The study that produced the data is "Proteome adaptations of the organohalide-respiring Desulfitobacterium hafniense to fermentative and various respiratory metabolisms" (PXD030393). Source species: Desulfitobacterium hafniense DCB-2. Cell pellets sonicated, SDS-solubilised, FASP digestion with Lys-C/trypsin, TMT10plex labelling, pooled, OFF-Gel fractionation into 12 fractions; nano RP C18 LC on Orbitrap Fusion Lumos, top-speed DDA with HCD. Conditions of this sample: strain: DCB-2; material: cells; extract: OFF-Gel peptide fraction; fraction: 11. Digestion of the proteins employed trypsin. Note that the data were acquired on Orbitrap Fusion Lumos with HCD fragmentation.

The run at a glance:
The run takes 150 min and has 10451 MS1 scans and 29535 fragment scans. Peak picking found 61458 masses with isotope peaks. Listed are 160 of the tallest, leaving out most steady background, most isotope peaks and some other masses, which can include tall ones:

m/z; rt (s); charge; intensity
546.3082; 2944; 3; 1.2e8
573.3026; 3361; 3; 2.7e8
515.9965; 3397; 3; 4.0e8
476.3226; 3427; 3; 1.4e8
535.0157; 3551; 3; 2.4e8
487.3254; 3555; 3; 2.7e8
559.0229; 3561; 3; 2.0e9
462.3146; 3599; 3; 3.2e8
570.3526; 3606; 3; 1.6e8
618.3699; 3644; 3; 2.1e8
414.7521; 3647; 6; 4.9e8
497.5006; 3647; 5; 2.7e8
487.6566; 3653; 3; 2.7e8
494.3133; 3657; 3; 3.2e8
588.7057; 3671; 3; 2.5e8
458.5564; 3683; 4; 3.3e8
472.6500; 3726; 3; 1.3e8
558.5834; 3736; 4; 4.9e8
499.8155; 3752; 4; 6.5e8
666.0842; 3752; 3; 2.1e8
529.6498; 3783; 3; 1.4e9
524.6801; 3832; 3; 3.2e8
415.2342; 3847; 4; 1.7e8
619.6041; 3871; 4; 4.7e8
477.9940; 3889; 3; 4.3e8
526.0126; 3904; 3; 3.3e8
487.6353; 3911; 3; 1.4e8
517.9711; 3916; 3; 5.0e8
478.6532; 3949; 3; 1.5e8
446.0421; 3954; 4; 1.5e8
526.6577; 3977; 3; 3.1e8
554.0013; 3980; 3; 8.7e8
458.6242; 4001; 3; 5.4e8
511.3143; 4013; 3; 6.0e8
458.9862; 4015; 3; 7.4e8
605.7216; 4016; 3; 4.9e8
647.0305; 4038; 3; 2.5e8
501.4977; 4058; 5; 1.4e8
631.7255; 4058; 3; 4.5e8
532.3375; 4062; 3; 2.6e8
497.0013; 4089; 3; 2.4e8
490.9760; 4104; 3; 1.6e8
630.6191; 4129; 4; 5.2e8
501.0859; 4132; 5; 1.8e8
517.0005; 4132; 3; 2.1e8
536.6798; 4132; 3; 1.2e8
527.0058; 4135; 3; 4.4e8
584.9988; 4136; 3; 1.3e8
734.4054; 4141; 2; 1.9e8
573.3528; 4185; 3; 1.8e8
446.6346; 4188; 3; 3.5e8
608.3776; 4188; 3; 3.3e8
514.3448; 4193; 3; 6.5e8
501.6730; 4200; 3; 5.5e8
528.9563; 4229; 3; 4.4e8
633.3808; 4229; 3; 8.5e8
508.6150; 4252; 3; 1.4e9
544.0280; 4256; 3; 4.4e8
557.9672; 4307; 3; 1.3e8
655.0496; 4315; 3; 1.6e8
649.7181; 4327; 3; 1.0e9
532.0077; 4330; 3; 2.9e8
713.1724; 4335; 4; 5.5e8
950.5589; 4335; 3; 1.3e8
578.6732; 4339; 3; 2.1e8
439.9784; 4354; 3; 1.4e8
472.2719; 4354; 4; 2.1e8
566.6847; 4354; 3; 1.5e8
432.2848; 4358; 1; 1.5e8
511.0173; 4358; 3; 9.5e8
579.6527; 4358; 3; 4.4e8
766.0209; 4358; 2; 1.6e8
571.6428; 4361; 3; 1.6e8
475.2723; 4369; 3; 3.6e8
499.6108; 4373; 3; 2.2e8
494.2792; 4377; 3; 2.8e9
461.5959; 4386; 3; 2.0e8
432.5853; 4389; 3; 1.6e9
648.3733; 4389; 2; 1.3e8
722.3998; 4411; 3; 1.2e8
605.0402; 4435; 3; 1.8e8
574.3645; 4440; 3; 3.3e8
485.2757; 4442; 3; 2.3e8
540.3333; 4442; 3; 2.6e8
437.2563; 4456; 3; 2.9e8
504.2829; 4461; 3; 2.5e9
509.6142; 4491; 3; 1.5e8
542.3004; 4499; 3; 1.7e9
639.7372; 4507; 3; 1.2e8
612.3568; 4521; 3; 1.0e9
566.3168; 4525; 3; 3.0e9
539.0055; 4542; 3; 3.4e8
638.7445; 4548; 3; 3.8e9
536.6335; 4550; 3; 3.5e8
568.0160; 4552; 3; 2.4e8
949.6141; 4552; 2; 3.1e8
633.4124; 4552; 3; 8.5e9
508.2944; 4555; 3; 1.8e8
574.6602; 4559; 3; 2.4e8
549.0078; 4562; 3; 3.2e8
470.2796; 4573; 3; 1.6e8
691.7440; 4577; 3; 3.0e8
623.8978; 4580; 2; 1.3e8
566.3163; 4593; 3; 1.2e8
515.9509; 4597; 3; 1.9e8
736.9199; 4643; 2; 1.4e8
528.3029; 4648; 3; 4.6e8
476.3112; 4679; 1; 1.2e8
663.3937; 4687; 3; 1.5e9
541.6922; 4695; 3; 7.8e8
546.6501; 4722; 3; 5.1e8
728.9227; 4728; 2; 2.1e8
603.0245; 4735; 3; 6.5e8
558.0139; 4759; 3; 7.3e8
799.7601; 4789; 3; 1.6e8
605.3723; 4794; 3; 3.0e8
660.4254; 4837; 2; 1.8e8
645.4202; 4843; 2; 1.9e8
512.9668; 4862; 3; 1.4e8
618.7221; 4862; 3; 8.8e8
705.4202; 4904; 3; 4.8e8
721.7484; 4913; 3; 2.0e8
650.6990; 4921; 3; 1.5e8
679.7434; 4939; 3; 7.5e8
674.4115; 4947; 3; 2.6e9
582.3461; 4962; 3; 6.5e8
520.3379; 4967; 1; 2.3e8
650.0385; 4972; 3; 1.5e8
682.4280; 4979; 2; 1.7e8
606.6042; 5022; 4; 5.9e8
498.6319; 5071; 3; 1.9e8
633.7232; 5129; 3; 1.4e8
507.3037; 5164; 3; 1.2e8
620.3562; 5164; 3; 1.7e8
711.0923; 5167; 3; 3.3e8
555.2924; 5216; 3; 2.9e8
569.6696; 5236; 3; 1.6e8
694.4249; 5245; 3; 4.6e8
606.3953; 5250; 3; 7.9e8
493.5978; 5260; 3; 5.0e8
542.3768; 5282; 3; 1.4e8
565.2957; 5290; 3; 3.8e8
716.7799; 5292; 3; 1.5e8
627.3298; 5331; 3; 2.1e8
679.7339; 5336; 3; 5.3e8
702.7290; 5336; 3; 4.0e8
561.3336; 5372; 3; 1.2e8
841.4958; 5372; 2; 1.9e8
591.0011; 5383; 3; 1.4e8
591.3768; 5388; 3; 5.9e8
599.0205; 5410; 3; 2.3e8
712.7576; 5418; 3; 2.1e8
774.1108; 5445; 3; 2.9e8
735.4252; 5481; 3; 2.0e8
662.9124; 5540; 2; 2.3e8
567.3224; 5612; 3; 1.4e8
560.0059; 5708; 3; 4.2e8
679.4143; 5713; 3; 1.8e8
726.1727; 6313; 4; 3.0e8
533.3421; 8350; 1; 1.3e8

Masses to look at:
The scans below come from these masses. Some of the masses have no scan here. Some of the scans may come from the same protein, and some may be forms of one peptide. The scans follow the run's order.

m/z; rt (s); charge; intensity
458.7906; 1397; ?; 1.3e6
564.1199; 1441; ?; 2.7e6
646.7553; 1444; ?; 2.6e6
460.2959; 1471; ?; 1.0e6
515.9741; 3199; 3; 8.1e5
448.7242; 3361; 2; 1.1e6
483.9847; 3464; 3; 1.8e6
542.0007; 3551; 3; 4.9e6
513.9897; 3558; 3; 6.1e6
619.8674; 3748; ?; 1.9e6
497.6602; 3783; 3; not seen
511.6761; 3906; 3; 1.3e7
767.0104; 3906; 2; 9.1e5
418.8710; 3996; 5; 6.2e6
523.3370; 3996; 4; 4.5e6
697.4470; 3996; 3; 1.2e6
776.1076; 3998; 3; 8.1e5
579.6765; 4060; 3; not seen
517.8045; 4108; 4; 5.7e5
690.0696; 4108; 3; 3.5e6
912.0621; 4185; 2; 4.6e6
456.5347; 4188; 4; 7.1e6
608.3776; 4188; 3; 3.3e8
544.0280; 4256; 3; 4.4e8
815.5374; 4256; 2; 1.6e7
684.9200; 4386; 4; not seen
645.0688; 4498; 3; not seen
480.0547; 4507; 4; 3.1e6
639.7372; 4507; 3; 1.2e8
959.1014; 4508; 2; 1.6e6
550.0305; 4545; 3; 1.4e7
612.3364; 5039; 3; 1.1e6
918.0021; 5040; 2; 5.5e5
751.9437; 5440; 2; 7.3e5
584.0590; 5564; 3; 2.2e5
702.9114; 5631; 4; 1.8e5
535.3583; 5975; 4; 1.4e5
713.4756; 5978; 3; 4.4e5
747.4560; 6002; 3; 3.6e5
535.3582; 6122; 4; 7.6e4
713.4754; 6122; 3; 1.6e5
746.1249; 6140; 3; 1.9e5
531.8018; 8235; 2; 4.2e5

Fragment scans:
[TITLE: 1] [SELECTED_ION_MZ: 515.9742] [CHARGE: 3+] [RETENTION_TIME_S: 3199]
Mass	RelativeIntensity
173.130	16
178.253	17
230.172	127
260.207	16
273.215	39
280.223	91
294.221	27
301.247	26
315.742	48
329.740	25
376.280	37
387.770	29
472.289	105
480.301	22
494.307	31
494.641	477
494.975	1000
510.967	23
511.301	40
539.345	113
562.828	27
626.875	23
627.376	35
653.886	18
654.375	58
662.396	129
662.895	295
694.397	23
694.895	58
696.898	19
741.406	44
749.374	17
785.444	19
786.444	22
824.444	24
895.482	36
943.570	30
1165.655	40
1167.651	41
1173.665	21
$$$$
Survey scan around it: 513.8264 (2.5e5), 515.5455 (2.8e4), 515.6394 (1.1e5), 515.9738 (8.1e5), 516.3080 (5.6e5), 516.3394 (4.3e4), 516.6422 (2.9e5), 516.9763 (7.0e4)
What each peak is: 376.280 y1 +K[TMT6plex]; 539.345 y2 +Y; 654.375 y3 +D; 741.406 y4 +S; 294.221 b1^2 +[TMT6plex]-K[TMT6plex]; 329.740 b2^2 +A; 824.444 y5-CH4SO; 895.482 y6-CH4SO; 943.570 b5-CH4SO; 494.641 parent-CH4SO^3; 230.172 intact tag
Peptide call: [TMT6plex]-K[TMT6plex]AM[Oxidation]SDYK[TMT6plex], 90%

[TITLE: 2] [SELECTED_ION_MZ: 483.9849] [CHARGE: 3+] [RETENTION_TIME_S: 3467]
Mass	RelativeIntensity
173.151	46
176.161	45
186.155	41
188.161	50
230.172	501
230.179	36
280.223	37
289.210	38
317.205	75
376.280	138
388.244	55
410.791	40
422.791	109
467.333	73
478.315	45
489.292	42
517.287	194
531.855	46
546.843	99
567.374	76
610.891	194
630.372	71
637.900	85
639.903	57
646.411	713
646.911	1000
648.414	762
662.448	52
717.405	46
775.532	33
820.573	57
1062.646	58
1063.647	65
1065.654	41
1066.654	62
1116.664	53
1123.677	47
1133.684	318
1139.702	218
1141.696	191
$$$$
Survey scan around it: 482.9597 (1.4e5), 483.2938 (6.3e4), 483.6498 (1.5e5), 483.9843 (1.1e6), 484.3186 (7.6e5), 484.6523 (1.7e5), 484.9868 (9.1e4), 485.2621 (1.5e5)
What each peak is: 376.280 y1 +K[TMT6plex]; 820.573 y3 +SK[TMT6plex]; 410.791 y3^2; 467.333 y4^2 +I; 531.855 y5^2 +E; 567.374 y6^2 +A; 317.205 b1 +[TMT6plex]-S; 388.244 b2 +A; 517.287 b3 +E; 630.372 b4 +I; 717.405 b5 +S; 289.210 a1; 489.292 a3; 230.172 intact tag
Peptide call: [TMT6plex]-SAEISK[TMT6plex]K[TMT6plex], 99%

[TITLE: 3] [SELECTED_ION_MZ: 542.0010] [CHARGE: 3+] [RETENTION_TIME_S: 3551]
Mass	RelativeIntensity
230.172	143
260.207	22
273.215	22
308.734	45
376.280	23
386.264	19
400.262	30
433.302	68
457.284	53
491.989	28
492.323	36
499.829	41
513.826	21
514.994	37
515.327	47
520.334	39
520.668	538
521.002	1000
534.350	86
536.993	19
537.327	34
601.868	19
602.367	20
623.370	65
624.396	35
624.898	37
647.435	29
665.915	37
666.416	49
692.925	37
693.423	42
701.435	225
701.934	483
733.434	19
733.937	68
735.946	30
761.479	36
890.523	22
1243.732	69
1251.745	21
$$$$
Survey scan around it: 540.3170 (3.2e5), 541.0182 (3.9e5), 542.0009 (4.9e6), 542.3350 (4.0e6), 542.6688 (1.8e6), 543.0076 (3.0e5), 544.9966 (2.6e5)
What each peak is: 376.280 y1 +K[TMT6plex]; 433.302 y2 +G; 534.350 y3 +T; 647.435 y4 +L; 761.479 y5 +N; 890.523 y6 +E; 624.396 y7^2 +K[TMT6plex]; 520.668 parent-CH4SO^3; 230.172 intact tag; 521.002 parent-CH4SO^3 isotope; 624.898 y7^2 isotope
Peptide call: [TMT6plex]-M[Oxidation]K[TMT6plex]ENLTGK[TMT6plex], 90%

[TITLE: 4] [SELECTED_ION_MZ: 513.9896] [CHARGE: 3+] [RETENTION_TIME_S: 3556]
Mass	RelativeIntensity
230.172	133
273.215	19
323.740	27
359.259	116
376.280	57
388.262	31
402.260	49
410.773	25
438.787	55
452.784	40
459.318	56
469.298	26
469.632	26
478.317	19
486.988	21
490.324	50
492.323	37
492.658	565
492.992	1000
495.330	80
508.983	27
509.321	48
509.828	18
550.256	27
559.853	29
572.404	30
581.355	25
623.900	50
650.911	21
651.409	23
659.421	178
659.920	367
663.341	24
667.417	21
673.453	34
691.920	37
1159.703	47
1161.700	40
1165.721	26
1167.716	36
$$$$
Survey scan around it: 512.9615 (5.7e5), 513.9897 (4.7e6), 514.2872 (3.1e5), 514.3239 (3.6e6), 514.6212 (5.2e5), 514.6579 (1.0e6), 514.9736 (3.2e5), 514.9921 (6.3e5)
What each peak is: 376.280 y1 +K[TMT6plex]; 402.260 b3^2 +[TMT6plex]-SK[TMT6plex]E; 452.784 b4^2 +T; 509.321 b5^2 +L; 230.172 intact tag
Peptide call: [TMT6plex]-SK[TMT6plex]ETLM[Oxidation]K[TMT6plex], 40% or [TMT6plex]-SK[TMT6plex]TLEM[Oxidation]K[TMT6plex], 10% or none of these, 50%
More than one sequence is compatible with the scan.

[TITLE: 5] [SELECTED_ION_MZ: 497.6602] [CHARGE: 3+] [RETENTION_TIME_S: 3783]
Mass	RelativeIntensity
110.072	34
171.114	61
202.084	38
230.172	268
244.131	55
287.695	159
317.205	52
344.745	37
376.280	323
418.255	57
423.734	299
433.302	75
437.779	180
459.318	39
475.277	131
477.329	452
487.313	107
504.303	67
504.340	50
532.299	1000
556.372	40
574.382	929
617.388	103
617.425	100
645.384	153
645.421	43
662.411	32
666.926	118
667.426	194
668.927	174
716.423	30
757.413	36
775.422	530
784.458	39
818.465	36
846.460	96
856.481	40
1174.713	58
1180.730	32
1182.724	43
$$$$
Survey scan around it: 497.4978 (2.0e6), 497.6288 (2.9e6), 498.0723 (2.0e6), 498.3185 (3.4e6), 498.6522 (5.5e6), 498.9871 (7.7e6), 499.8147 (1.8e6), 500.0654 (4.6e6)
What each peak is: 376.280 y1 +K[TMT6plex]; 433.302 y2 +G; 504.340 y3 +A; 617.425 y4 +L; 344.745 b2^2 +[TMT6plex]-TK[TMT6plex]; 437.779 b4^2 +AD; 487.313 y3-NH3; 230.172 intact tag
Peptide call: [TMT6plex]-TK[TMT6plex]ADLAGK[TMT6plex], 80% or [TMT6plex]-TK[TMT6plex]GEIQK[TMT6plex], 10%
More than one sequence is compatible with the scan.

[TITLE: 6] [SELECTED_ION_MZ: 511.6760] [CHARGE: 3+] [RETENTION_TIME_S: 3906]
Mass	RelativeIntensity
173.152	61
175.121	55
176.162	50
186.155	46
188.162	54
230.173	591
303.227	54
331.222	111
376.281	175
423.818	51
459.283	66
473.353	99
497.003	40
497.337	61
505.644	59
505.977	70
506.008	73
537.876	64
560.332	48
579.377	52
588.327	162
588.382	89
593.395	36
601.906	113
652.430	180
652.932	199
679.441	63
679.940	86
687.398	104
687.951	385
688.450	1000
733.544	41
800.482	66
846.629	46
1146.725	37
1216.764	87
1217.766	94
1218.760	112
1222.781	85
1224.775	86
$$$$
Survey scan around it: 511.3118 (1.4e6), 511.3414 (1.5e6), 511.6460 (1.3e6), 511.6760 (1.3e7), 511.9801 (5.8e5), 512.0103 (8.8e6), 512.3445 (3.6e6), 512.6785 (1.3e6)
What each peak is: 376.281 y1 +K[TMT6plex]; 733.544 y2 +K[TMT6plex]; 846.629 y3 +L; 423.818 y3^2; 473.353 y4^2 +V; 537.876 y5^2 +E; 601.906 y6^2 +Q; 331.222 b1 +[TMT6plex]-T; 459.283 b2 +Q; 588.327 b3 +E; 687.398 b4 +V; 800.482 b5 +L; 579.377 b6^2 +K[TMT6plex]; 593.395 y6-NH3^2; 303.227 a1; 560.332 a3; 230.173 intact tag
Peptide call: [TMT6plex]-TQEVLK[TMT6plex]K[TMT6plex], 99%

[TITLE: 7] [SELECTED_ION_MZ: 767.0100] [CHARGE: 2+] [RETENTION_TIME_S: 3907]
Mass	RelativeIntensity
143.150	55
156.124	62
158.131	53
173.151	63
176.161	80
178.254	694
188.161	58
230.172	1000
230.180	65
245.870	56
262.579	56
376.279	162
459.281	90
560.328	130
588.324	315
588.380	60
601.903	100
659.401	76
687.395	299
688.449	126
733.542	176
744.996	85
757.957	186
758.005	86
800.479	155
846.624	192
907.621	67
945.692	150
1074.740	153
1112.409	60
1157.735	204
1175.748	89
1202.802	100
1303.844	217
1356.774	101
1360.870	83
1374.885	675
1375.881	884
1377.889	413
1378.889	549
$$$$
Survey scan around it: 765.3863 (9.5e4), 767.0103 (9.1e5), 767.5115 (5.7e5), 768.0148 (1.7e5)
The same neutral mass as scan 6, at another charge and at about the same time. The peaks in common include scan 6's b2, b3, b4, b5, y1, y2, y3 and y6^2.
What each peak is: 376.279 y1 +K[TMT6plex]; 733.542 y2 +K[TMT6plex]; 846.624 y3 +L; 945.692 y4 +V; 1074.740 y5 +E; 1202.802 y6 +Q; 601.903 y6^2; 459.281 b2 +[TMT6plex]-TQ; 588.324 b3 +E; 687.395 b4 +V; 800.479 b5 +L; 1157.735 b6 +K[TMT6plex]; 560.328 a3; 659.401 a4; 758.005 parent-H2O^2; 230.172 intact tag
Peptide call: [TMT6plex]-TQEVLK[TMT6plex]K[TMT6plex], 99%

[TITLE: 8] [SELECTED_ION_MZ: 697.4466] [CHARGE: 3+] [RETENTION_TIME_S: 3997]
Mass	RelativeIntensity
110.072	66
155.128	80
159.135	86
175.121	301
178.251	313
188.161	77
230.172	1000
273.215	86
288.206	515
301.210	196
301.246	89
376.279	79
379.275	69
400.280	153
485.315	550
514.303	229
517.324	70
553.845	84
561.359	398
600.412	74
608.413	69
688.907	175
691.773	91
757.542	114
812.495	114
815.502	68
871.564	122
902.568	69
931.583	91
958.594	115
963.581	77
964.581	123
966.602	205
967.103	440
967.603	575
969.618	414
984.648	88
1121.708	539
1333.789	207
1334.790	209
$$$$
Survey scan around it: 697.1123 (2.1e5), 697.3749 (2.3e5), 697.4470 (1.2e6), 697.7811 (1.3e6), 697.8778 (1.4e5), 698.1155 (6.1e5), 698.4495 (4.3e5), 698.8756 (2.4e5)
What each peak is: 175.121 y1 +R; 288.206 y2 +L; 514.303 y4 +PE; 871.564 y5 +K[TMT6plex]; 984.648 y6 +L; 1121.708 y7 +H; 561.359 y7^2; 1333.789 y9 +PD; 301.210 b1 +[TMT6plex]-A; 400.280 b2 +V; 757.542 b3 +K[TMT6plex]; 379.275 b3^2; 969.618 b5 +PD; 485.315 b5^2; 553.845 b6^2 +H; 273.215 a1; 691.773 parent-NH3^3; 608.413 int(HLK[TMT6plex]); 110.072 imm H; 230.172 intact tag; 1334.790 y9 isotope
Peptide call: [TMT6plex]-AVK[TMT6plex]PDHLK[TMT6plex]PELR, 99%

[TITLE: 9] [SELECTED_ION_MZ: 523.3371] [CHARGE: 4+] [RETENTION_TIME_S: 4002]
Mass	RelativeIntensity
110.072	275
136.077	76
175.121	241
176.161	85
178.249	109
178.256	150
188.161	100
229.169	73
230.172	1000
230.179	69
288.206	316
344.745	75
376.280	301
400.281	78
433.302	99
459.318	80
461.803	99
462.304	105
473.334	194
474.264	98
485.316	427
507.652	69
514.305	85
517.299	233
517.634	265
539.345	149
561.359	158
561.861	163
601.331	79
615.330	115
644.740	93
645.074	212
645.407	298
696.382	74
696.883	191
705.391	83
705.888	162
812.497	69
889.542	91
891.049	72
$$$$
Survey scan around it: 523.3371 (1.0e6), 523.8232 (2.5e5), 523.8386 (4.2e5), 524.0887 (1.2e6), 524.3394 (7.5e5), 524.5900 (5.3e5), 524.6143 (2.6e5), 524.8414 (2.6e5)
Same neutral mass as scan 8, at another charge and at about the same time. The peaks in common include scan 8's b2, b5^2, y1, y2, y4 and y7^2.
What each peak is: 175.121 y1 +R; 288.206 y2 +L; 514.305 y4 +PE; 561.359 y7^2 +HLK[TMT6plex]; 400.281 b2 +[TMT6plex]-AV; 485.316 b5^2 +K[TMT6plex]PD; 110.072 imm H; 230.172 intact tag; 561.861 y7^2 isotope
Peptide call: [TMT6plex]-AVK[TMT6plex]PDHLK[TMT6plex]PELR, 80% or none of these, 20%

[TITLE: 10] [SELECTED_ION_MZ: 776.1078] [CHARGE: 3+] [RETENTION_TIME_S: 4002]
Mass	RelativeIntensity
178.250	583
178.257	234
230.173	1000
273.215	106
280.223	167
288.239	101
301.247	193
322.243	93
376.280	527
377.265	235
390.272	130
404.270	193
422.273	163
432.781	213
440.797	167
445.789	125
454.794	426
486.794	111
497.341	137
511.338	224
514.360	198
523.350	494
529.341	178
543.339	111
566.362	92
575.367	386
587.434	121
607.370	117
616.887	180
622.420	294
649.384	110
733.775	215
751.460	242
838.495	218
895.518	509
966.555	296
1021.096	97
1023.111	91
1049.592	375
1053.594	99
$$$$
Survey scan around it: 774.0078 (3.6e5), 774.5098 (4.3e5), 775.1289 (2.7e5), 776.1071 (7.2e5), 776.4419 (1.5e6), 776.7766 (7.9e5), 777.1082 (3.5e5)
What each peak is: 376.280 y1 +K[TMT6plex]; 523.350 y2 +F; 622.420 y3 +V; 751.460 y4 +E; 838.495 y5 +S; 895.518 y6 +G; 966.555 y7 +A; 587.434 b1 +[TMT6plex]-K[TMT6plex]; 486.794 b4^2 +M[Oxidation]HT; 543.339 b5^2 +I; 607.370 b6^2 +Q; 1049.592 y8-CH4SO; 230.173 intact tag
Peptide call: [TMT6plex]-K[TMT6plex]M[Oxidation]HTIQM[Oxidation]AGSEVFK[TMT6plex], 99%

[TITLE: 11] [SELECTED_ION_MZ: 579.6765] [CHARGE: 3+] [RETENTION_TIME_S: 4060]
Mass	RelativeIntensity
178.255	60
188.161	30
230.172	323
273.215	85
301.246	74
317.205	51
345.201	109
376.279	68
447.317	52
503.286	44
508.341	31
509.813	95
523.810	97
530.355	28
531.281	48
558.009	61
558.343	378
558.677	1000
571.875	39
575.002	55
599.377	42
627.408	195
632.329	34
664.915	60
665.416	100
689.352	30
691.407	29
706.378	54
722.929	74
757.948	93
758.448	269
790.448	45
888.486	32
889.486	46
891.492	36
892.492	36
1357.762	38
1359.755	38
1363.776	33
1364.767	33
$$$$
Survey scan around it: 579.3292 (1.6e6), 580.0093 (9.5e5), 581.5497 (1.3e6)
What each peak is: 376.279 y1 +K[TMT6plex]; 447.317 y2 +A; 691.407 y4 +PM[Oxidation]; 345.201 b1 +[TMT6plex]-D; 531.281 b2 +W; 632.329 b3 +T; 689.352 b4 +G; 523.810 b5^2 +K[TMT6plex]; 530.355 y3-CH4SO; 627.408 y4-CH4SO; 317.205 a1; 503.286 a2; 558.343 parent-CH4SO^3; 230.172 intact tag
Peptide call: [TMT6plex]-DWTGK[TMT6plex]PM[Oxidation]AK[TMT6plex], 85% or none of these, 15%

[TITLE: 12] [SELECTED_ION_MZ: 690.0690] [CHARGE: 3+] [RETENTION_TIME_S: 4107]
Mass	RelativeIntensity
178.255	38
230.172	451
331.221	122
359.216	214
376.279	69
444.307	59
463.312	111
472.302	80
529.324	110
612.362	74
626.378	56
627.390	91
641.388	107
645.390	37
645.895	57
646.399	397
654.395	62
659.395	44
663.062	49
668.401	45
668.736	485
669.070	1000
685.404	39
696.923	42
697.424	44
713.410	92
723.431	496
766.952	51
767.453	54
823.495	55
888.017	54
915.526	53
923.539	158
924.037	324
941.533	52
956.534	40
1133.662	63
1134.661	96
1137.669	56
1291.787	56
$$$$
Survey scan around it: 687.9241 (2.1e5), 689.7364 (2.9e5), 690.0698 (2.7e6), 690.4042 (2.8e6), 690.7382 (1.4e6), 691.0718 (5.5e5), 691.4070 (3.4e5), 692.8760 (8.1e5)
What each peak is: 376.279 y1 +K[TMT6plex]; 463.312 y2 +S; 626.378 y3 +Y; 723.431 y4 +P; 1291.787 y7 +PNK[TMT6plex]; 646.399 y7^2; 696.923 y8^2 +T; 359.216 b1 +[TMT6plex]-E; 472.302 b2 +L; 529.324 b3 +G; 612.362 b4-CH4SO; 713.410 b5-CH4SO; 331.221 a1; 444.307 a2; 668.736 parent-CH4SO^3; 230.172 intact tag; 669.070 parent-CH4SO^3 isotope; 697.424 y8^2 isotope
Peptide call: [TMT6plex]-ELGM[Oxidation]TPNK[TMT6plex]PYSK[TMT6plex], 99%

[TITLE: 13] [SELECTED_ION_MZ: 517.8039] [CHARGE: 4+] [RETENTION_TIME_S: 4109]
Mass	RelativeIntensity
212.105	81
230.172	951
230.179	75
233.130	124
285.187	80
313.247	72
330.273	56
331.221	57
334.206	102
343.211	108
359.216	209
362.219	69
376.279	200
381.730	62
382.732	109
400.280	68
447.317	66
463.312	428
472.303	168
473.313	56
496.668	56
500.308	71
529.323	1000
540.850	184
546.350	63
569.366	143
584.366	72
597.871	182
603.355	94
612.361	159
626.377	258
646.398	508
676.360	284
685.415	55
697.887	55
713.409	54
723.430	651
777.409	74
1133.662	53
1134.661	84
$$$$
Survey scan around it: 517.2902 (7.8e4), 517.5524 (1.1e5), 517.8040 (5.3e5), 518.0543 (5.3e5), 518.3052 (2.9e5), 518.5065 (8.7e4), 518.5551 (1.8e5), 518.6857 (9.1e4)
The same neutral mass as scan 12, in a different charge state and at about the same time. Shared peaks include scan 12's b1, b2, b3, y1, y2, y3, y4 and y7^2.
What each peak is: 376.279 y1 +K[TMT6plex]; 463.312 y2 +S; 626.377 y3 +Y; 723.430 y4 +P; 362.219 y4^2; 540.850 y5^2 +K[TMT6plex]; 597.871 y6^2 +N; 646.398 y7^2 +P; 359.216 b1 +[TMT6plex]-E; 472.303 b2 +L; 529.323 b3 +G; 676.360 b4 +M[Oxidation]; 777.409 b5 +T; 612.361 b4-CH4SO; 713.409 b5-CH4SO; 331.221 a1; 212.105 int(PN); 569.366 int(PNK[TMT6plex]); 230.172 intact tag
Peptide call: [TMT6plex]-ELGM[Oxidation]TPNK[TMT6plex]PYSK[TMT6plex], 99%

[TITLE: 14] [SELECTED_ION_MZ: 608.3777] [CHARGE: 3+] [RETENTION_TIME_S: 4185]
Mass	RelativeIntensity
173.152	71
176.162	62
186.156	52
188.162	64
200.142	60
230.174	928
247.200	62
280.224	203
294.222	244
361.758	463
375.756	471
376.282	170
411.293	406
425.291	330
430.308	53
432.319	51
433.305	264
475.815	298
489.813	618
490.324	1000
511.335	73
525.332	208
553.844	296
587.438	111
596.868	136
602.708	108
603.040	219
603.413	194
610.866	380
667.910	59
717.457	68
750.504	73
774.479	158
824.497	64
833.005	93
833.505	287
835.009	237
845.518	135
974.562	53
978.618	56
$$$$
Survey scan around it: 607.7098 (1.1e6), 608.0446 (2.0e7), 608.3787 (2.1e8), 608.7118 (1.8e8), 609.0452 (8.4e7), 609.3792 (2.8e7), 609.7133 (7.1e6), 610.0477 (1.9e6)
What each peak is: 376.282 y1 +K[TMT6plex]; 433.305 y2 +G; 490.324 y3 +G; 603.413 y4 +L; 717.457 y5 +N; 774.479 y6 +G; 845.518 y7 +A; 974.562 y8 +E; 587.438 b1 +[TMT6plex]-K[TMT6plex]; 294.222 b1^2; 750.504 b2 +Y; 375.756 b2^2; 425.291 b3^2 +V; 978.618 b4 +E; 489.813 b4^2; 525.332 b5^2 +A; 553.844 b6^2 +G; 610.866 b7^2 +N; 602.708 parent-NH3^3; 230.174 intact tag; 603.040 parent-NH3^3 isotope
Peptide call: [TMT6plex]-K[TMT6plex]YVEAGNLGGK[TMT6plex], 99%

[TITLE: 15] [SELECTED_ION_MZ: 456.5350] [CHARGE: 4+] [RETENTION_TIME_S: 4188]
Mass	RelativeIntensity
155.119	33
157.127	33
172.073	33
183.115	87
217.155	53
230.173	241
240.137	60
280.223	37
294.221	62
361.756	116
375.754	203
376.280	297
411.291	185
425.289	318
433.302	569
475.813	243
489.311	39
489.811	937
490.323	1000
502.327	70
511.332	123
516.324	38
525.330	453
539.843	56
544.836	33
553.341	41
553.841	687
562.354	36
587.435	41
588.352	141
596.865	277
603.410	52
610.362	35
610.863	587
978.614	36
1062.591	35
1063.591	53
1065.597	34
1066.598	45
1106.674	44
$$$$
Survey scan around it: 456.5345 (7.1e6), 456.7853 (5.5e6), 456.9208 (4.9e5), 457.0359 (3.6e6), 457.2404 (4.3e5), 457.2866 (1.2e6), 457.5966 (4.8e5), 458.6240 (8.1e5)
The same neutral mass as scan 14, in a different charge state and at about the same time. Recurring here: scan 14's b4^2, b5^2, b6^2, b7^2, y1, y2, y3 and y4.
What each peak is: 376.280 y1 +K[TMT6plex]; 433.302 y2 +G; 217.155 y2^2; 490.323 y3 +G; 603.410 y4 +L; 587.435 b1 +[TMT6plex]-K[TMT6plex]; 294.221 b1^2; 375.754 b2^2 +Y; 425.289 b3^2 +V; 978.614 b4 +E; 489.811 b4^2; 525.330 b5^2 +A; 1106.674 b6 +G; 553.841 b6^2; 610.863 b7^2 +N; 516.324 b5-H2O^2; 544.836 b6-H2O^2; 172.073 int(GN); 230.173 intact tag
Peptide call: [TMT6plex]-K[TMT6plex]YVEAGNLGGK[TMT6plex], 99%

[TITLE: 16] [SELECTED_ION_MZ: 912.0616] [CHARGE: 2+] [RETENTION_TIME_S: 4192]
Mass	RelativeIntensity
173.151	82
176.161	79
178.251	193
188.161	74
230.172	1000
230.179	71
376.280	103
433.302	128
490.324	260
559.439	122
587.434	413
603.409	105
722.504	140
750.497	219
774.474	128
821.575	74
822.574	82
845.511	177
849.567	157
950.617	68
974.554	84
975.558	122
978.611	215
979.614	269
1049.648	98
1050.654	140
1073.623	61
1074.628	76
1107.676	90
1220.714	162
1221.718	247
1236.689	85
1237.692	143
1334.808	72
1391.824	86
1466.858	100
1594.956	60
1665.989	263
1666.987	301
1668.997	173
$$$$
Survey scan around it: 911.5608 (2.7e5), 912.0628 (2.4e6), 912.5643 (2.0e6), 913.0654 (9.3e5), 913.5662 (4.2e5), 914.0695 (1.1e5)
Same neutral mass as scan 15, at another charge and at about the same time. The peaks in common include scan 15's b1, b4, y1, y2, y3 and y4.
What each peak is: 376.280 y1 +K[TMT6plex]; 433.302 y2 +G; 490.324 y3 +G; 603.409 y4 +L; 774.474 y6 +GN; 845.511 y7 +A; 974.554 y8 +E; 1073.623 y9 +V; 1236.689 y10 +Y; 587.434 b1 +[TMT6plex]-K[TMT6plex]; 750.497 b2 +Y; 849.567 b3 +V; 978.611 b4 +E; 1049.648 b5 +A; 1220.714 b7 +GN; 559.439 a1; 722.504 a2; 821.575 a3; 950.617 a4; 230.172 intact tag; 1074.628 y9 isotope
Peptide call: [TMT6plex]-K[TMT6plex]YVEAGNLGGK[TMT6plex], 99%

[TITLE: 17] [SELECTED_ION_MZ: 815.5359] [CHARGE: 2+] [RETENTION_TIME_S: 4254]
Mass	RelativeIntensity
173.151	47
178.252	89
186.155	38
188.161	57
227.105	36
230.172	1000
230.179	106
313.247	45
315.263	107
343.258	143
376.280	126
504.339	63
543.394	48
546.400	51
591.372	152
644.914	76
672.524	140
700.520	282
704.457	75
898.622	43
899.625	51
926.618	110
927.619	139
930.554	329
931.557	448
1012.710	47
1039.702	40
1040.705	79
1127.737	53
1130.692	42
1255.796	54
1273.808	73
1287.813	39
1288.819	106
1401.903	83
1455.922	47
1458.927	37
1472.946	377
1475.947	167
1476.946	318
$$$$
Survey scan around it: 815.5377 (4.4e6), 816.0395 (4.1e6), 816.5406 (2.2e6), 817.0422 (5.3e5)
What each peak is: 376.280 y1 +K[TMT6plex]; 504.339 y2 +Q; 591.372 y3 +S; 704.457 y4 +I; 930.554 y6 +PE; 1287.813 y7 +K[TMT6plex]; 343.258 b1 +[TMT6plex]-L; 700.520 b2 +K[TMT6plex]; 926.618 b4 +PE; 1039.702 b5 +I; 315.263 a1; 672.524 a2; 898.622 a4; 230.172 intact tag
Peptide call: [TMT6plex]-LK[TMT6plex]PEISQK[TMT6plex], 99%

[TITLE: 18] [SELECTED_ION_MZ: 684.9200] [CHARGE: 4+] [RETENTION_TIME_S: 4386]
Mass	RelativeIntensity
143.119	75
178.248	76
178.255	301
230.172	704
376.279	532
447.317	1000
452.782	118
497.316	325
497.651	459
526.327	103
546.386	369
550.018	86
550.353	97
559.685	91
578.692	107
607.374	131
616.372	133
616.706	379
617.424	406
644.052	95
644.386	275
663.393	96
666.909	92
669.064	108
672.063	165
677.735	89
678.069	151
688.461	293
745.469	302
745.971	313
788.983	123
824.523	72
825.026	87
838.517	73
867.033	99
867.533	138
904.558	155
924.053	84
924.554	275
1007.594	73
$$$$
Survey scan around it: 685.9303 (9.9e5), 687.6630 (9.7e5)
What each peak is: 376.279 y1 +K[TMT6plex]; 447.317 y2 +A; 546.386 y3 +V; 617.424 y4 +A; 688.461 y5 +A; 904.558 b4; 452.782 b4^2; 745.469 b7^2 +K[TMT6plex]LD; 497.316 b7^3; 788.983 b8^2 +S; 526.327 b8^3; 838.517 b9^2 +V; 867.033 b10^2 +G; 924.053 b11^2 +N; 616.372 b11^3; 230.172 intact tag; 497.651 b7^3 isotope; 745.971 b7^2 isotope; 867.533 b10^2 isotope
Peptide call: [TMT6plex]-K[TMT6plex]TTDK[TMT6plex]LDSVGNTTAAVAK[TMT6plex], 99%

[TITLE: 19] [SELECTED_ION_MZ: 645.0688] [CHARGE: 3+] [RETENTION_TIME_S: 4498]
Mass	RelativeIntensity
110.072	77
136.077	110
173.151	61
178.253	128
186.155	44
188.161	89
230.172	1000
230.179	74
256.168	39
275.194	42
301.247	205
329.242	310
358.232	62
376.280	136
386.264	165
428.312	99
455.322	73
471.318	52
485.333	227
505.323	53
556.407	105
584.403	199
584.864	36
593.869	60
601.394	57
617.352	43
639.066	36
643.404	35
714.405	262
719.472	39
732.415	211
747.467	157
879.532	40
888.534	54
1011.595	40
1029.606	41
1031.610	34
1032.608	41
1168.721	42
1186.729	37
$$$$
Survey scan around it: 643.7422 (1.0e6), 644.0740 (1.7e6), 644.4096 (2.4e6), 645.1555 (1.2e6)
What each peak is: 376.280 y1 +K[TMT6plex]; 505.323 y2 +E; 732.415 y4 +P[Oxidation]N; 1186.729 y6 +PK[TMT6plex]; 593.869 y6^2; 329.242 b1 +[TMT6plex]-V; 428.312 b2 +V; 485.333 b3 +G; 584.403 b4 +V; 747.467 b5 +Y; 601.394 b7^2 +PK[TMT6plex]; 714.405 y4-H2O; 1168.721 y6-H2O; 584.864 y6-H2O^2; 301.247 a1; 556.407 a4; 719.472 a5; 639.066 parent-H2O^3; 256.168 int(VGV); 455.322 int(PK[TMT6plex]); 471.318 int(K[TMT6plex]P[Oxidation]); 136.077 imm Y; 230.172 intact tag
Peptide call: [TMT6plex]-VVGVYPK[TMT6plex]P[Oxidation]NEK[TMT6plex], 70% or none of these, 30%

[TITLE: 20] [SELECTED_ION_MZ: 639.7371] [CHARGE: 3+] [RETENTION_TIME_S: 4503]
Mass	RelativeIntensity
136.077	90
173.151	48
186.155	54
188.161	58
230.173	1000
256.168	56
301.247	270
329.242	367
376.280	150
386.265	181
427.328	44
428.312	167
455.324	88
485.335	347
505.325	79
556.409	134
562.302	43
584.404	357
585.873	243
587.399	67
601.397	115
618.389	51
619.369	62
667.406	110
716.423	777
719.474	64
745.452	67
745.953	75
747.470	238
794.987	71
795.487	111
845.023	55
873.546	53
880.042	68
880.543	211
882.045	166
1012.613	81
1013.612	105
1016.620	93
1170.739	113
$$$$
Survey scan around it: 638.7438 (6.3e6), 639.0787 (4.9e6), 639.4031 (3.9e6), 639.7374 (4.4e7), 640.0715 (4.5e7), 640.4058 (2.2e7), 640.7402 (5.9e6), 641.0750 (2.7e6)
What each peak is: 376.280 y1 +K[TMT6plex]; 505.325 y2 +E; 619.369 y3 +N; 716.423 y4 +P; 1170.739 y6 +PK[TMT6plex]; 585.873 y6^2; 667.406 y7^2 +Y; 745.452 y9^2 +GV; 794.987 y10^2 +V; 329.242 b1 +[TMT6plex]-V; 428.312 b2 +V; 485.335 b3 +G; 584.404 b4 +V; 747.470 b5 +Y; 601.397 b7^2 +PK[TMT6plex]; 301.247 a1; 556.409 a4; 719.474 a5; 256.168 int(VGV); 427.328 int(PK[TMT6plex]-CO); 455.324 int(PK[TMT6plex]); 618.389 int(YPK[TMT6plex]); 136.077 imm Y; 230.173 intact tag; 745.953 y9^2 isotope; 795.487 y10^2 isotope
Peptide call: [TMT6plex]-VVGVYPK[TMT6plex]PNEK[TMT6plex], 99%

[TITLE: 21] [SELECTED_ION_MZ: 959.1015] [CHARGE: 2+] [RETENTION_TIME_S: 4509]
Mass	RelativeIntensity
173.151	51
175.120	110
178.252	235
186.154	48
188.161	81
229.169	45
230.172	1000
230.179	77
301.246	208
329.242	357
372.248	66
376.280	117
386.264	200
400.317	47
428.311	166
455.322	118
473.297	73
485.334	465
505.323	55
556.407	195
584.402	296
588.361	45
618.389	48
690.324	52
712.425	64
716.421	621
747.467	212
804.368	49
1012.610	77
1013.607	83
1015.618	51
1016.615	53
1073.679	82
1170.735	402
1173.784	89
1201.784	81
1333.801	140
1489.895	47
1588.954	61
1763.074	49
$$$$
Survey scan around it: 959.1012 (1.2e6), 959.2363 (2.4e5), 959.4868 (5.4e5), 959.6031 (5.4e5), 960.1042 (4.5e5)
Same neutral mass as scan 20, at another charge and at about the same time. The peaks in common include scan 20's b2, b3, b4, b5, y1, y2, y4 and y6.
What each peak is: 376.280 y1 +K[TMT6plex]; 505.323 y2 +E; 716.421 y4 +PN; 1073.679 y5 +K[TMT6plex]; 1170.735 y6 +P; 1333.801 y7 +Y; 1489.895 y9 +GV; 1588.954 y10 +V; 329.242 b1 +[TMT6plex]-V; 428.311 b2 +V; 485.334 b3 +G; 584.402 b4 +V; 747.467 b5 +Y; 1201.784 b7 +PK[TMT6plex]; 301.246 a1; 400.317 a2; 556.407 a4; 1173.784 a7; 455.322 int(PK[TMT6plex]); 618.389 int(YPK[TMT6plex]); 230.172 intact tag
Peptide call: [TMT6plex]-VVGVYPK[TMT6plex]PNEK[TMT6plex], 99%

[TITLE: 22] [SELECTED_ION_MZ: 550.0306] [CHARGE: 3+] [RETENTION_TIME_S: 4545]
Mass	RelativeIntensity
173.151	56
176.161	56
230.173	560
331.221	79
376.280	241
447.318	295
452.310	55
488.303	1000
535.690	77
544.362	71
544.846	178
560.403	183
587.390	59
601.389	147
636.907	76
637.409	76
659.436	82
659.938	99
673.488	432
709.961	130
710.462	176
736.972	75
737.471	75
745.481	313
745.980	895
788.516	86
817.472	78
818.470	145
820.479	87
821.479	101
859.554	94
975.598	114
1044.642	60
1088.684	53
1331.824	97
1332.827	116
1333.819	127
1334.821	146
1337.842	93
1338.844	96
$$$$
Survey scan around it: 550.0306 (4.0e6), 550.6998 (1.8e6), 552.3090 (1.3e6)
What each peak is: 376.280 y1 +K[TMT6plex]; 447.318 y2 +A; 560.403 y3 +L; 673.488 y4 +L; 788.516 y5 +D; 859.554 y6 +A; 659.436 y8^2 +TK[TMT6plex]; 331.221 b1 +[TMT6plex]-T; 975.598 b5; 488.303 b5^2; 1088.684 b6 +L; 544.846 b6^2; 601.389 b7^2 +L; 636.907 b8^2 +A; 230.173 intact tag; 637.409 b8^2 isotope; 659.938 y8^2 isotope
Peptide call: [TMT6plex]-TTK[TMT6plex]ADLLAK[TMT6plex], 99%

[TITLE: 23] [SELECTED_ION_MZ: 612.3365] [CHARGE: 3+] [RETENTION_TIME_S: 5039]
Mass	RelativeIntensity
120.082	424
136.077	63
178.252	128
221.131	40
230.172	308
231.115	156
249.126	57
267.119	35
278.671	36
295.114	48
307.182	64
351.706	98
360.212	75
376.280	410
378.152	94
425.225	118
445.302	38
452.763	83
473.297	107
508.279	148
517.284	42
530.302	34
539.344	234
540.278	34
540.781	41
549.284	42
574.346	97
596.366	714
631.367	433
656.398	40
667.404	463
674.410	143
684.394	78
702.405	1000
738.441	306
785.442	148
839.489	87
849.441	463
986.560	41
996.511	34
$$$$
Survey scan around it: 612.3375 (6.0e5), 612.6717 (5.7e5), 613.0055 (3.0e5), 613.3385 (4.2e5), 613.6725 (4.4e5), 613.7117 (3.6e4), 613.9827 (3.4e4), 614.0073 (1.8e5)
What each peak is: 376.280 y1 +K[TMT6plex]; 539.344 y2 +Y; 596.366 y3 +G; 667.404 y4 +A; 738.441 y5 +A; 839.489 y6 +T; 986.560 y7 +F; 849.441 b6; 996.511 b7 +F; 221.131 int(FT-CO); 231.115 int(FT-H2O); 249.126 int(FT); 120.082 imm F; 136.077 imm Y; 230.172 intact tag
Peptide call: [TMT6plex]-NITGAM[Dioxidation]FTAAGYK[TMT6plex], 85% or none of these, 15%

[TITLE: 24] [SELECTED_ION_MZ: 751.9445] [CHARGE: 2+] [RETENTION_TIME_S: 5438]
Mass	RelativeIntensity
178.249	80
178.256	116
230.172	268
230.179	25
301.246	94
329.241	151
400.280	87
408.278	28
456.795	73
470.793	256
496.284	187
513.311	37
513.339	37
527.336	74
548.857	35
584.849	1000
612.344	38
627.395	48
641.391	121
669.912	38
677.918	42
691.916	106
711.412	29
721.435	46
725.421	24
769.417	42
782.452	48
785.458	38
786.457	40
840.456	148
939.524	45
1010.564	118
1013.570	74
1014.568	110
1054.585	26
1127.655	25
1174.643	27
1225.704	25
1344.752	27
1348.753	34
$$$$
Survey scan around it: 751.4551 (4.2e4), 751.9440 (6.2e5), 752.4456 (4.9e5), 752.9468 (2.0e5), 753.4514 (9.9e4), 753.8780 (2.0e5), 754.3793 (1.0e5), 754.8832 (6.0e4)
What each peak is: -
Peptide call: unknown

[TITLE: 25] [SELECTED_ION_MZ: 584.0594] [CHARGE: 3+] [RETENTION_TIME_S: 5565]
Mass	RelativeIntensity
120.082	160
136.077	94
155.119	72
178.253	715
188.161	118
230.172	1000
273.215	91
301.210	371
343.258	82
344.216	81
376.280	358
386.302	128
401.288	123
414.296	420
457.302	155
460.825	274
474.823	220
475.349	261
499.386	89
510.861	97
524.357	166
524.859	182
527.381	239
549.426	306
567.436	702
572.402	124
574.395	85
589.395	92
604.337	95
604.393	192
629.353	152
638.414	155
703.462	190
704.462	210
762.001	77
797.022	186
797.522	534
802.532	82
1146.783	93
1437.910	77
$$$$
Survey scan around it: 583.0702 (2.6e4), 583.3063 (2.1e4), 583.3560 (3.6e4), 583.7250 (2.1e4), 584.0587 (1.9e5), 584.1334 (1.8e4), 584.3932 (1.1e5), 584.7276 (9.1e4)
What each peak is: 376.280 y1 +K[TMT6plex]; 475.349 y2 +V; 604.393 y3 +E; 703.462 y4 +V; 802.532 y5 +V; 704.462 y8^2 +K[TMT6plex]TF; 343.258 b1 +[TMT6plex]-I; 401.288 b3^2 +K[TMT6plex]T; 474.823 b4^2 +F; 524.357 b5^2 +V; 1146.783 b6 +V; 638.414 b7^2 +E; 120.082 imm F; 230.172 intact tag; 524.859 b5^2 isotope
Peptide call: [TMT6plex]-IK[TMT6plex]TFVVEVK[TMT6plex], 99%

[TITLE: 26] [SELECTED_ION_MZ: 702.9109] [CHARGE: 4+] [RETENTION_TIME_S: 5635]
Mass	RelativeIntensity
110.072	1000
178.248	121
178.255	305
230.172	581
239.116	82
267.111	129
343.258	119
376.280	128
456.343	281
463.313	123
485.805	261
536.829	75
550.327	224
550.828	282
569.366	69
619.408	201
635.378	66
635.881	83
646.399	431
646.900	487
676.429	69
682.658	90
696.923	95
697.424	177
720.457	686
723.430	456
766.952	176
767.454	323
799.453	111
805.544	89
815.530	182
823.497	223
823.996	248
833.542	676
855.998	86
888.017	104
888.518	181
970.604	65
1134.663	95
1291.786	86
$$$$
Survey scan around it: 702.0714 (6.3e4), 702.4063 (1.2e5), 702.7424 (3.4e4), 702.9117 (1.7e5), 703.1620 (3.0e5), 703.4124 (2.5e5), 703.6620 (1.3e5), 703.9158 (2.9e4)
Relative to scan 13, this peptide measures about 740.43 Da heavier. The peaks in common include scan 13's y1, y2, y4 and y7^2.
What each peak is: 376.280 y1 +K[TMT6plex]; 463.313 y2 +S; 723.430 y4 +PY; 1291.786 y7 +PNK[TMT6plex]; 646.399 y7^2; 696.923 y8^2 +T; 343.258 b1 +[TMT6plex]-I; 456.343 b2 +I; 619.408 b3 +Y; 720.457 b4 +T; 833.542 b5 +L; 970.604 b6 +H; 485.805 b6^2; 550.327 b7^2 +E; 635.378 b9^2 +LG; 815.530 b5-H2O; 805.544 a5; 239.116 int(HE-CO); 267.111 int(HE); 569.366 int(PNK[TMT6plex]); 110.072 imm H; 230.172 intact tag; 550.828 b7^2 isotope; 635.881 b9^2 isotope; 646.900 y7^2 isotope
Peptide call: [TMT6plex]-IIYTLHELGM[Oxidation]TPNK[TMT6plex]PYSK[TMT6plex], 99%

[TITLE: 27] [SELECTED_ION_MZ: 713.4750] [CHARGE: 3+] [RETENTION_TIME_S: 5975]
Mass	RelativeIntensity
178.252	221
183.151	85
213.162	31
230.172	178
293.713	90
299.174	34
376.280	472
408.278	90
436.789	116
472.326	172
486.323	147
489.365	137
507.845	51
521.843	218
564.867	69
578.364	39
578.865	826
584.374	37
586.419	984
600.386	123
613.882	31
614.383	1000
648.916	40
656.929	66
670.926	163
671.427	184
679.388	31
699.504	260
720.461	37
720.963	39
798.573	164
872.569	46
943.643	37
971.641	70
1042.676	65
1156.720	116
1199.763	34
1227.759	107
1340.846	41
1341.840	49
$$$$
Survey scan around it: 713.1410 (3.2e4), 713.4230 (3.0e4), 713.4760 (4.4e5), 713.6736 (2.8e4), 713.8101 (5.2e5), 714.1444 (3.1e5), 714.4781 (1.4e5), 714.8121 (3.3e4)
What each peak is: 376.280 y1 +K[TMT6plex]; 489.365 y2 +I; 586.419 y3 +P; 293.713 y3^2; 699.504 y4 +L; 798.573 y5 +V; 408.278 b3^2 +[TMT6plex]-K[TMT6plex]VE; 872.569 b4 +G; 436.789 b4^2; 971.641 b5 +V; 486.323 b5^2; 1042.676 b6 +A; 521.843 b6^2; 1156.720 b7 +N; 578.865 b7^2; 1227.759 b8 +A; 614.383 b8^2; 1340.846 b9 +I; 670.926 b9^2; 720.461 b10^2 +V; 943.643 a5; 1199.763 a8; 213.162 int(IV); 299.174 int(NAI); 230.172 intact tag; 671.427 b9^2 isotope; 720.963 b10^2 isotope; 1341.840 b9 isotope
Peptide call: [TMT6plex]-K[TMT6plex]VEGVANAIVLPIK[TMT6plex], 99%

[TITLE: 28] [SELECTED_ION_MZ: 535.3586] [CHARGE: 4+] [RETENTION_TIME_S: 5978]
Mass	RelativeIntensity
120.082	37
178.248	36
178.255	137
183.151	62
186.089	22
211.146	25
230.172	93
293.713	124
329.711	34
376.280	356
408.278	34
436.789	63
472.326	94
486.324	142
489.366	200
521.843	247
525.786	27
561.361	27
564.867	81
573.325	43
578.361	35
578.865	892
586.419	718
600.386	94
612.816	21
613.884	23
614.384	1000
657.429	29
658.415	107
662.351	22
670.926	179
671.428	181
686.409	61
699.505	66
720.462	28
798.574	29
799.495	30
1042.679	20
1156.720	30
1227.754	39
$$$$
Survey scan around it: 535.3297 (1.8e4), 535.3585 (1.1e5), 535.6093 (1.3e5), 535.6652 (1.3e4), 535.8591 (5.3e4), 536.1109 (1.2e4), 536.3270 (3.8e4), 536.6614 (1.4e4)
Same neutral mass as scan 27, at another charge and at about the same time. The peaks in common include that scan's b9^2, b10^2, y1, y2, y3, y3^2, y4 and y5.
What each peak is: 376.280 y1 +K[TMT6plex]; 489.366 y2 +I; 586.419 y3 +P; 293.713 y3^2; 699.505 y4 +L; 798.574 y5 +V; 408.278 b3^2 +[TMT6plex]-K[TMT6plex]VE; 436.789 b4^2 +G; 486.324 b5^2 +V; 1042.679 b6 +A; 521.843 b6^2; 1156.720 b7 +N; 578.865 b7^2; 1227.754 b8 +A; 614.384 b8^2; 670.926 b9^2 +I; 720.462 b10^2 +V; 183.151 int(LP-CO); 186.089 int(AN); 211.146 int(LP); 230.172 intact tag; 671.428 b9^2 isotope
Peptide call: [TMT6plex]-K[TMT6plex]VEGVANAIVLPIK[TMT6plex], 99%

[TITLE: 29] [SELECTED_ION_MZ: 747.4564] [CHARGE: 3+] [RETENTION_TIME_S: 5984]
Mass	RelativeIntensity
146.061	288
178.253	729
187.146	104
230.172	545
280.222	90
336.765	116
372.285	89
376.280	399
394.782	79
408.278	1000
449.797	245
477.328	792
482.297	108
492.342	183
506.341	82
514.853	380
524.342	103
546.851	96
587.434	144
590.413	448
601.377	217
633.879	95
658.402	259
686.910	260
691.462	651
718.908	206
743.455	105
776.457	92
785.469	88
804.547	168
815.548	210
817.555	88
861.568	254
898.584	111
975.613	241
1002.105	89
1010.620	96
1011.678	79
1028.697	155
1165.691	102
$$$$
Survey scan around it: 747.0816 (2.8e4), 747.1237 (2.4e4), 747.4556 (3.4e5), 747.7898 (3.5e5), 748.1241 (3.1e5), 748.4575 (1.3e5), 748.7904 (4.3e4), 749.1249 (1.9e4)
What each peak is: 376.280 y1 +K[TMT6plex]; 477.328 y2 +T; 590.413 y3 +I; 691.462 y4 +T; 804.547 y5 +L; 861.568 y6 +G; 975.613 y7 +N; 1165.691 y8 +W[Trp->Kynurenin]; 587.434 b1 +[TMT6plex]-K[TMT6plex]; 815.548 b3 +ID; 408.278 b3^2; 718.908 b8^2; 898.584 b4-CH4SO; 230.172 intact tag
Peptide call: [TMT6plex]-K[TMT6plex]IDM[Oxidation]IW[Trp->Kynurenin]NGLTITK[TMT6plex], 90%

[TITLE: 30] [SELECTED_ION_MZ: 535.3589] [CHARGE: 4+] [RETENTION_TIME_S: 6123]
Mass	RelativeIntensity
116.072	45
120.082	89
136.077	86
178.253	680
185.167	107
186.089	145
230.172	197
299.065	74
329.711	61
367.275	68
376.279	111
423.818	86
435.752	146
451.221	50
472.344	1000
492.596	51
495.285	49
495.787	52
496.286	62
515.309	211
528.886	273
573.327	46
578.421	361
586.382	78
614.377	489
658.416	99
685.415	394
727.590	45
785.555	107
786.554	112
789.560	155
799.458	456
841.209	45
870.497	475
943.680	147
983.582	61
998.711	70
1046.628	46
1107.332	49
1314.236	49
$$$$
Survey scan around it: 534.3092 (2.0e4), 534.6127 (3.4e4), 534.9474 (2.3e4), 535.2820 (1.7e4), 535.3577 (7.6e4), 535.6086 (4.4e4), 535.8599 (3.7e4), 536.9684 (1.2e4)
What each peak is: 376.279 y1 +K[TMT6plex]; 367.275 y2^2 +K[TMT6plex]; 423.818 y3^2 +I; 943.680 y4 +P; 472.344 y4^2; 528.886 y5^2 +L; 578.421 y6^2 +V; 515.309 b3 +[TMT6plex]-VEG; 614.377 b4 +V; 685.415 b5 +A; 799.458 b6 +N; 870.497 b7 +A; 983.582 b8 +I; 586.382 a4; 186.089 int(AN); 230.172 intact tag
Peptide call: [TMT6plex]-VEGVANAIVLPIK[TMT6plex]K[TMT6plex], 99%

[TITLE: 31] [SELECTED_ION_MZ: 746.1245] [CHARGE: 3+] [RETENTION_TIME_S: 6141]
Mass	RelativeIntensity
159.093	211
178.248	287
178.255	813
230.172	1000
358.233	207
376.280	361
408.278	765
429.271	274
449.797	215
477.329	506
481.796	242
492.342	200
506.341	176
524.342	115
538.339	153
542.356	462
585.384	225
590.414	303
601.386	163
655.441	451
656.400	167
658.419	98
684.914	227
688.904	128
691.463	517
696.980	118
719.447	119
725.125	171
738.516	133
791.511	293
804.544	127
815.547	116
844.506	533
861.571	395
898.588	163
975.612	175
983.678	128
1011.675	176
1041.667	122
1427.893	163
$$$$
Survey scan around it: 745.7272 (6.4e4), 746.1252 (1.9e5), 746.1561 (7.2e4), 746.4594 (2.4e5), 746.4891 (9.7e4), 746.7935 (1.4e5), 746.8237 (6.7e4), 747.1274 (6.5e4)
Relative to scan 29, the neutral mass is about 4.00 Da lighter. Shared peaks include that scan's b3^2, y1, y2, y3, y4, y5, y6 and y7.
What each peak is: 376.280 y1 +K[TMT6plex]; 477.329 y2 +T; 590.414 y3 +I; 691.463 y4 +T; 804.544 y5 +L; 861.571 y6 +G; 975.612 y7 +N; 815.547 b3 +[TMT6plex]-K[TMT6plex]ID; 408.278 b3^2; 481.796 b4^2 +M[Oxidation]; 538.339 b5^2 +I; 898.588 b4-CH4SO; 1011.675 b5-CH4SO; 159.093 imm W; 230.172 intact tag
Peptide call: [TMT6plex]-K[TMT6plex]IDM[Oxidation]IWNGLTITK[TMT6plex], 99%

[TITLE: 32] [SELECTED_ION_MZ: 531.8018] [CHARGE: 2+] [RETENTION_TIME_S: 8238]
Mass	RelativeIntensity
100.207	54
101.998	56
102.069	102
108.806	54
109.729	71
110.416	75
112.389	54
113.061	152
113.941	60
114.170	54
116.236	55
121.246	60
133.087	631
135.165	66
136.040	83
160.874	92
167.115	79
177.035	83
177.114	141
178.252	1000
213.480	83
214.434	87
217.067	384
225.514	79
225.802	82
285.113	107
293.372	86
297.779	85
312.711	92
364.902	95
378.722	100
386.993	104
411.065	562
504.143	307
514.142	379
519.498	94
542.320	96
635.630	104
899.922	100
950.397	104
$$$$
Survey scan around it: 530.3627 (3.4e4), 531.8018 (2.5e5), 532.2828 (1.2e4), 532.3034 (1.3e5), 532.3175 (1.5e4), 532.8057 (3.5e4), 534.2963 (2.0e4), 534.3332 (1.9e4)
What each peak is: -
Peptide call: no reliable match

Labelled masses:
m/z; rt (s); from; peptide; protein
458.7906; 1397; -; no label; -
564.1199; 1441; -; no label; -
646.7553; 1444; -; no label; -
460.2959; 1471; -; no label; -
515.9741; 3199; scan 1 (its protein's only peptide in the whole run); [TMT6plex]-K[TMT6plex]AM[Oxidation]SDYK[TMT6plex]; Bacterioferritin (B8FY20) (rests on one peptide)
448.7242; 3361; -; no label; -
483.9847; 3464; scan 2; [TMT6plex]-SAEISK[TMT6plex]K[TMT6plex]; Extracellular solute-binding protein family 3 (B8FWQ3)
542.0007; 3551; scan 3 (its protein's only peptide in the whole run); [TMT6plex]-M[Oxidation]K[TMT6plex]ENLTGK[TMT6plex]; Transcriptional regulator, MarR family (B8FSR4) (rests on one peptide)
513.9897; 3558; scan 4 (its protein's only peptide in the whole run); [TMT6plex]-SK[TMT6plex]ETLM[Oxidation]K[TMT6plex] (only a guess); Agmatinase (Q251M0), if the peptide is right (rests on one peptide)
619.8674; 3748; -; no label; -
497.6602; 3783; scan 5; [TMT6plex]-TK[TMT6plex]ADLAGK[TMT6plex] (uncertain); Extracellular solute-binding protein family 3 (B8FWQ3), if the peptide is right
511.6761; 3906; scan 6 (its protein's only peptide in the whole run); [TMT6plex]-TQEVLK[TMT6plex]K[TMT6plex]; ResB family protein (B8G2M6) (rests on one peptide)
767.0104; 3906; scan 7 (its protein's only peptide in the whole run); [TMT6plex]-TQEVLK[TMT6plex]K[TMT6plex]; ResB family protein (B8G2M6) (rests on one peptide)
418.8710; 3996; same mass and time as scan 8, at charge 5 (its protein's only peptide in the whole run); [TMT6plex]-AVK[TMT6plex]PDHLK[TMT6plex]PELR; ilvD (rests on one peptide)
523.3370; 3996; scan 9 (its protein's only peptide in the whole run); [TMT6plex]-AVK[TMT6plex]PDHLK[TMT6plex]PELR (uncertain); ilvD, if the peptide is right (rests on one peptide)
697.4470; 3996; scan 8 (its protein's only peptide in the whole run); [TMT6plex]-AVK[TMT6plex]PDHLK[TMT6plex]PELR; ilvD (rests on one peptide)
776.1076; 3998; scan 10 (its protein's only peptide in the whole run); [TMT6plex]-K[TMT6plex]M[Oxidation]HTIQM[Oxidation]AGSEVFK[TMT6plex]; fabH (rests on one peptide)
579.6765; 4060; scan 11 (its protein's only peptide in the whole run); [TMT6plex]-DWTGK[TMT6plex]PM[Oxidation]AK[TMT6plex]; Radical SAM domain protein (B8FS89) (rests on one peptide)
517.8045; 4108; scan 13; [TMT6plex]-ELGM[Oxidation]TPNK[TMT6plex]PYSK[TMT6plex]; gyrA
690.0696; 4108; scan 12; [TMT6plex]-ELGM[Oxidation]TPNK[TMT6plex]PYSK[TMT6plex]; gyrA
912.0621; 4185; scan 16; [TMT6plex]-K[TMT6plex]YVEAGNLGGK[TMT6plex]; hppA
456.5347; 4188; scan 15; [TMT6plex]-K[TMT6plex]YVEAGNLGGK[TMT6plex]; hppA
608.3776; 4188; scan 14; [TMT6plex]-K[TMT6plex]YVEAGNLGGK[TMT6plex]; hppA
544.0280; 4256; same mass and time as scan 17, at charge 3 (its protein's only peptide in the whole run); [TMT6plex]-LK[TMT6plex]PEISQK[TMT6plex]; Transcriptional regulator, MarR family (B8G0X2) (rests on one peptide)
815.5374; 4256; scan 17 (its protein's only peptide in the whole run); [TMT6plex]-LK[TMT6plex]PEISQK[TMT6plex]; Transcriptional regulator, MarR family (B8G0X2) (rests on one peptide)
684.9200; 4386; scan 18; [TMT6plex]-K[TMT6plex]TTDK[TMT6plex]LDSVGNTTAAVAK[TMT6plex]; hppA
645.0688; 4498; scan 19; [TMT6plex]-VVGVYPK[TMT6plex]P[Oxidation]NEK[TMT6plex] (uncertain); nusA, if the peptide is right
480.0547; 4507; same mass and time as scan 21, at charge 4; [TMT6plex]-VVGVYPK[TMT6plex]PNEK[TMT6plex]; nusA
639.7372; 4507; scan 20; [TMT6plex]-VVGVYPK[TMT6plex]PNEK[TMT6plex]; nusA
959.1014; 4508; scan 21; [TMT6plex]-VVGVYPK[TMT6plex]PNEK[TMT6plex]; nusA
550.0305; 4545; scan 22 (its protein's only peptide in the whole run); [TMT6plex]-TTK[TMT6plex]ADLLAK[TMT6plex]; atpA (rests on one peptide)
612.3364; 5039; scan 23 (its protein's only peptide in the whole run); [TMT6plex]-NITGAM[Dioxidation]FTAAGYK[TMT6plex]; DSY3155 (rests on one peptide)
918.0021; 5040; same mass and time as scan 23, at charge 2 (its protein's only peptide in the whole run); [TMT6plex]-NITGAM[Dioxidation]FTAAGYK[TMT6plex]; DSY3155 (rests on one peptide)
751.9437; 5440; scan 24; no label; -
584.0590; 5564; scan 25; [TMT6plex]-IK[TMT6plex]TFVVEVK[TMT6plex]; nusA
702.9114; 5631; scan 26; [TMT6plex]-IIYTLHELGM[Oxidation]TPNK[TMT6plex]PYSK[TMT6plex]; gyrA
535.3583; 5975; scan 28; [TMT6plex]-K[TMT6plex]VEGVANAIVLPIK[TMT6plex]; dltA
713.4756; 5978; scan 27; [TMT6plex]-K[TMT6plex]VEGVANAIVLPIK[TMT6plex]; dltA
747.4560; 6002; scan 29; [TMT6plex]-K[TMT6plex]IDM[Oxidation]IW[Trp->Kynurenin]NGLTITK[TMT6plex]; Extracellular solute-binding protein family 3 (B8FWQ3)
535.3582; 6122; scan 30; [TMT6plex]-VEGVANAIVLPIK[TMT6plex]K[TMT6plex]; dltA
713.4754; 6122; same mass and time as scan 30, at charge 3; [TMT6plex]-VEGVANAIVLPIK[TMT6plex]K[TMT6plex]; dltA
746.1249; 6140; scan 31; [TMT6plex]-K[TMT6plex]IDM[Oxidation]IWNGLTITK[TMT6plex]; Extracellular solute-binding protein family 3 (B8FWQ3)
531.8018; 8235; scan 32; no label; -

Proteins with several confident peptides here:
- Scans 2, 29 and 31: 2 peptides of Extracellular solute-binding protein family 3 (Dhaf_4550, B8FWQ3). These scans cover residues 106-118 and 260-266 of its 274 residues. Scan 5 may belong here too.
- Scans 12, 13 and 26: 2 peptides of DNA gyrase subunit A (gyrA, B8FXX1). These scans cover residues 50-67 of its 828 residues.
- Scans 14, 15, 16 and 18: 2 peptides of Putative K(+)-stimulated pyrophosphate-energized sodium pump (hppA, B8FXV7). These scans cover residues 445-462 and 616-626 of its 671 residues.
- Scans 20, 21 and 25: 2 peptides of Transcription termination/antitermination protein NusA (nusA, B8FR09). These scans cover residues 178-186 and 292-302 of its 493 residues. Scan 19 may belong here too.
- Scans 27, 28 and 30: 2 peptides of D-alanine--D-alanyl carrier protein ligase (dltA, B8FZF0). These scans cover residues 423-437 of its 506 residues.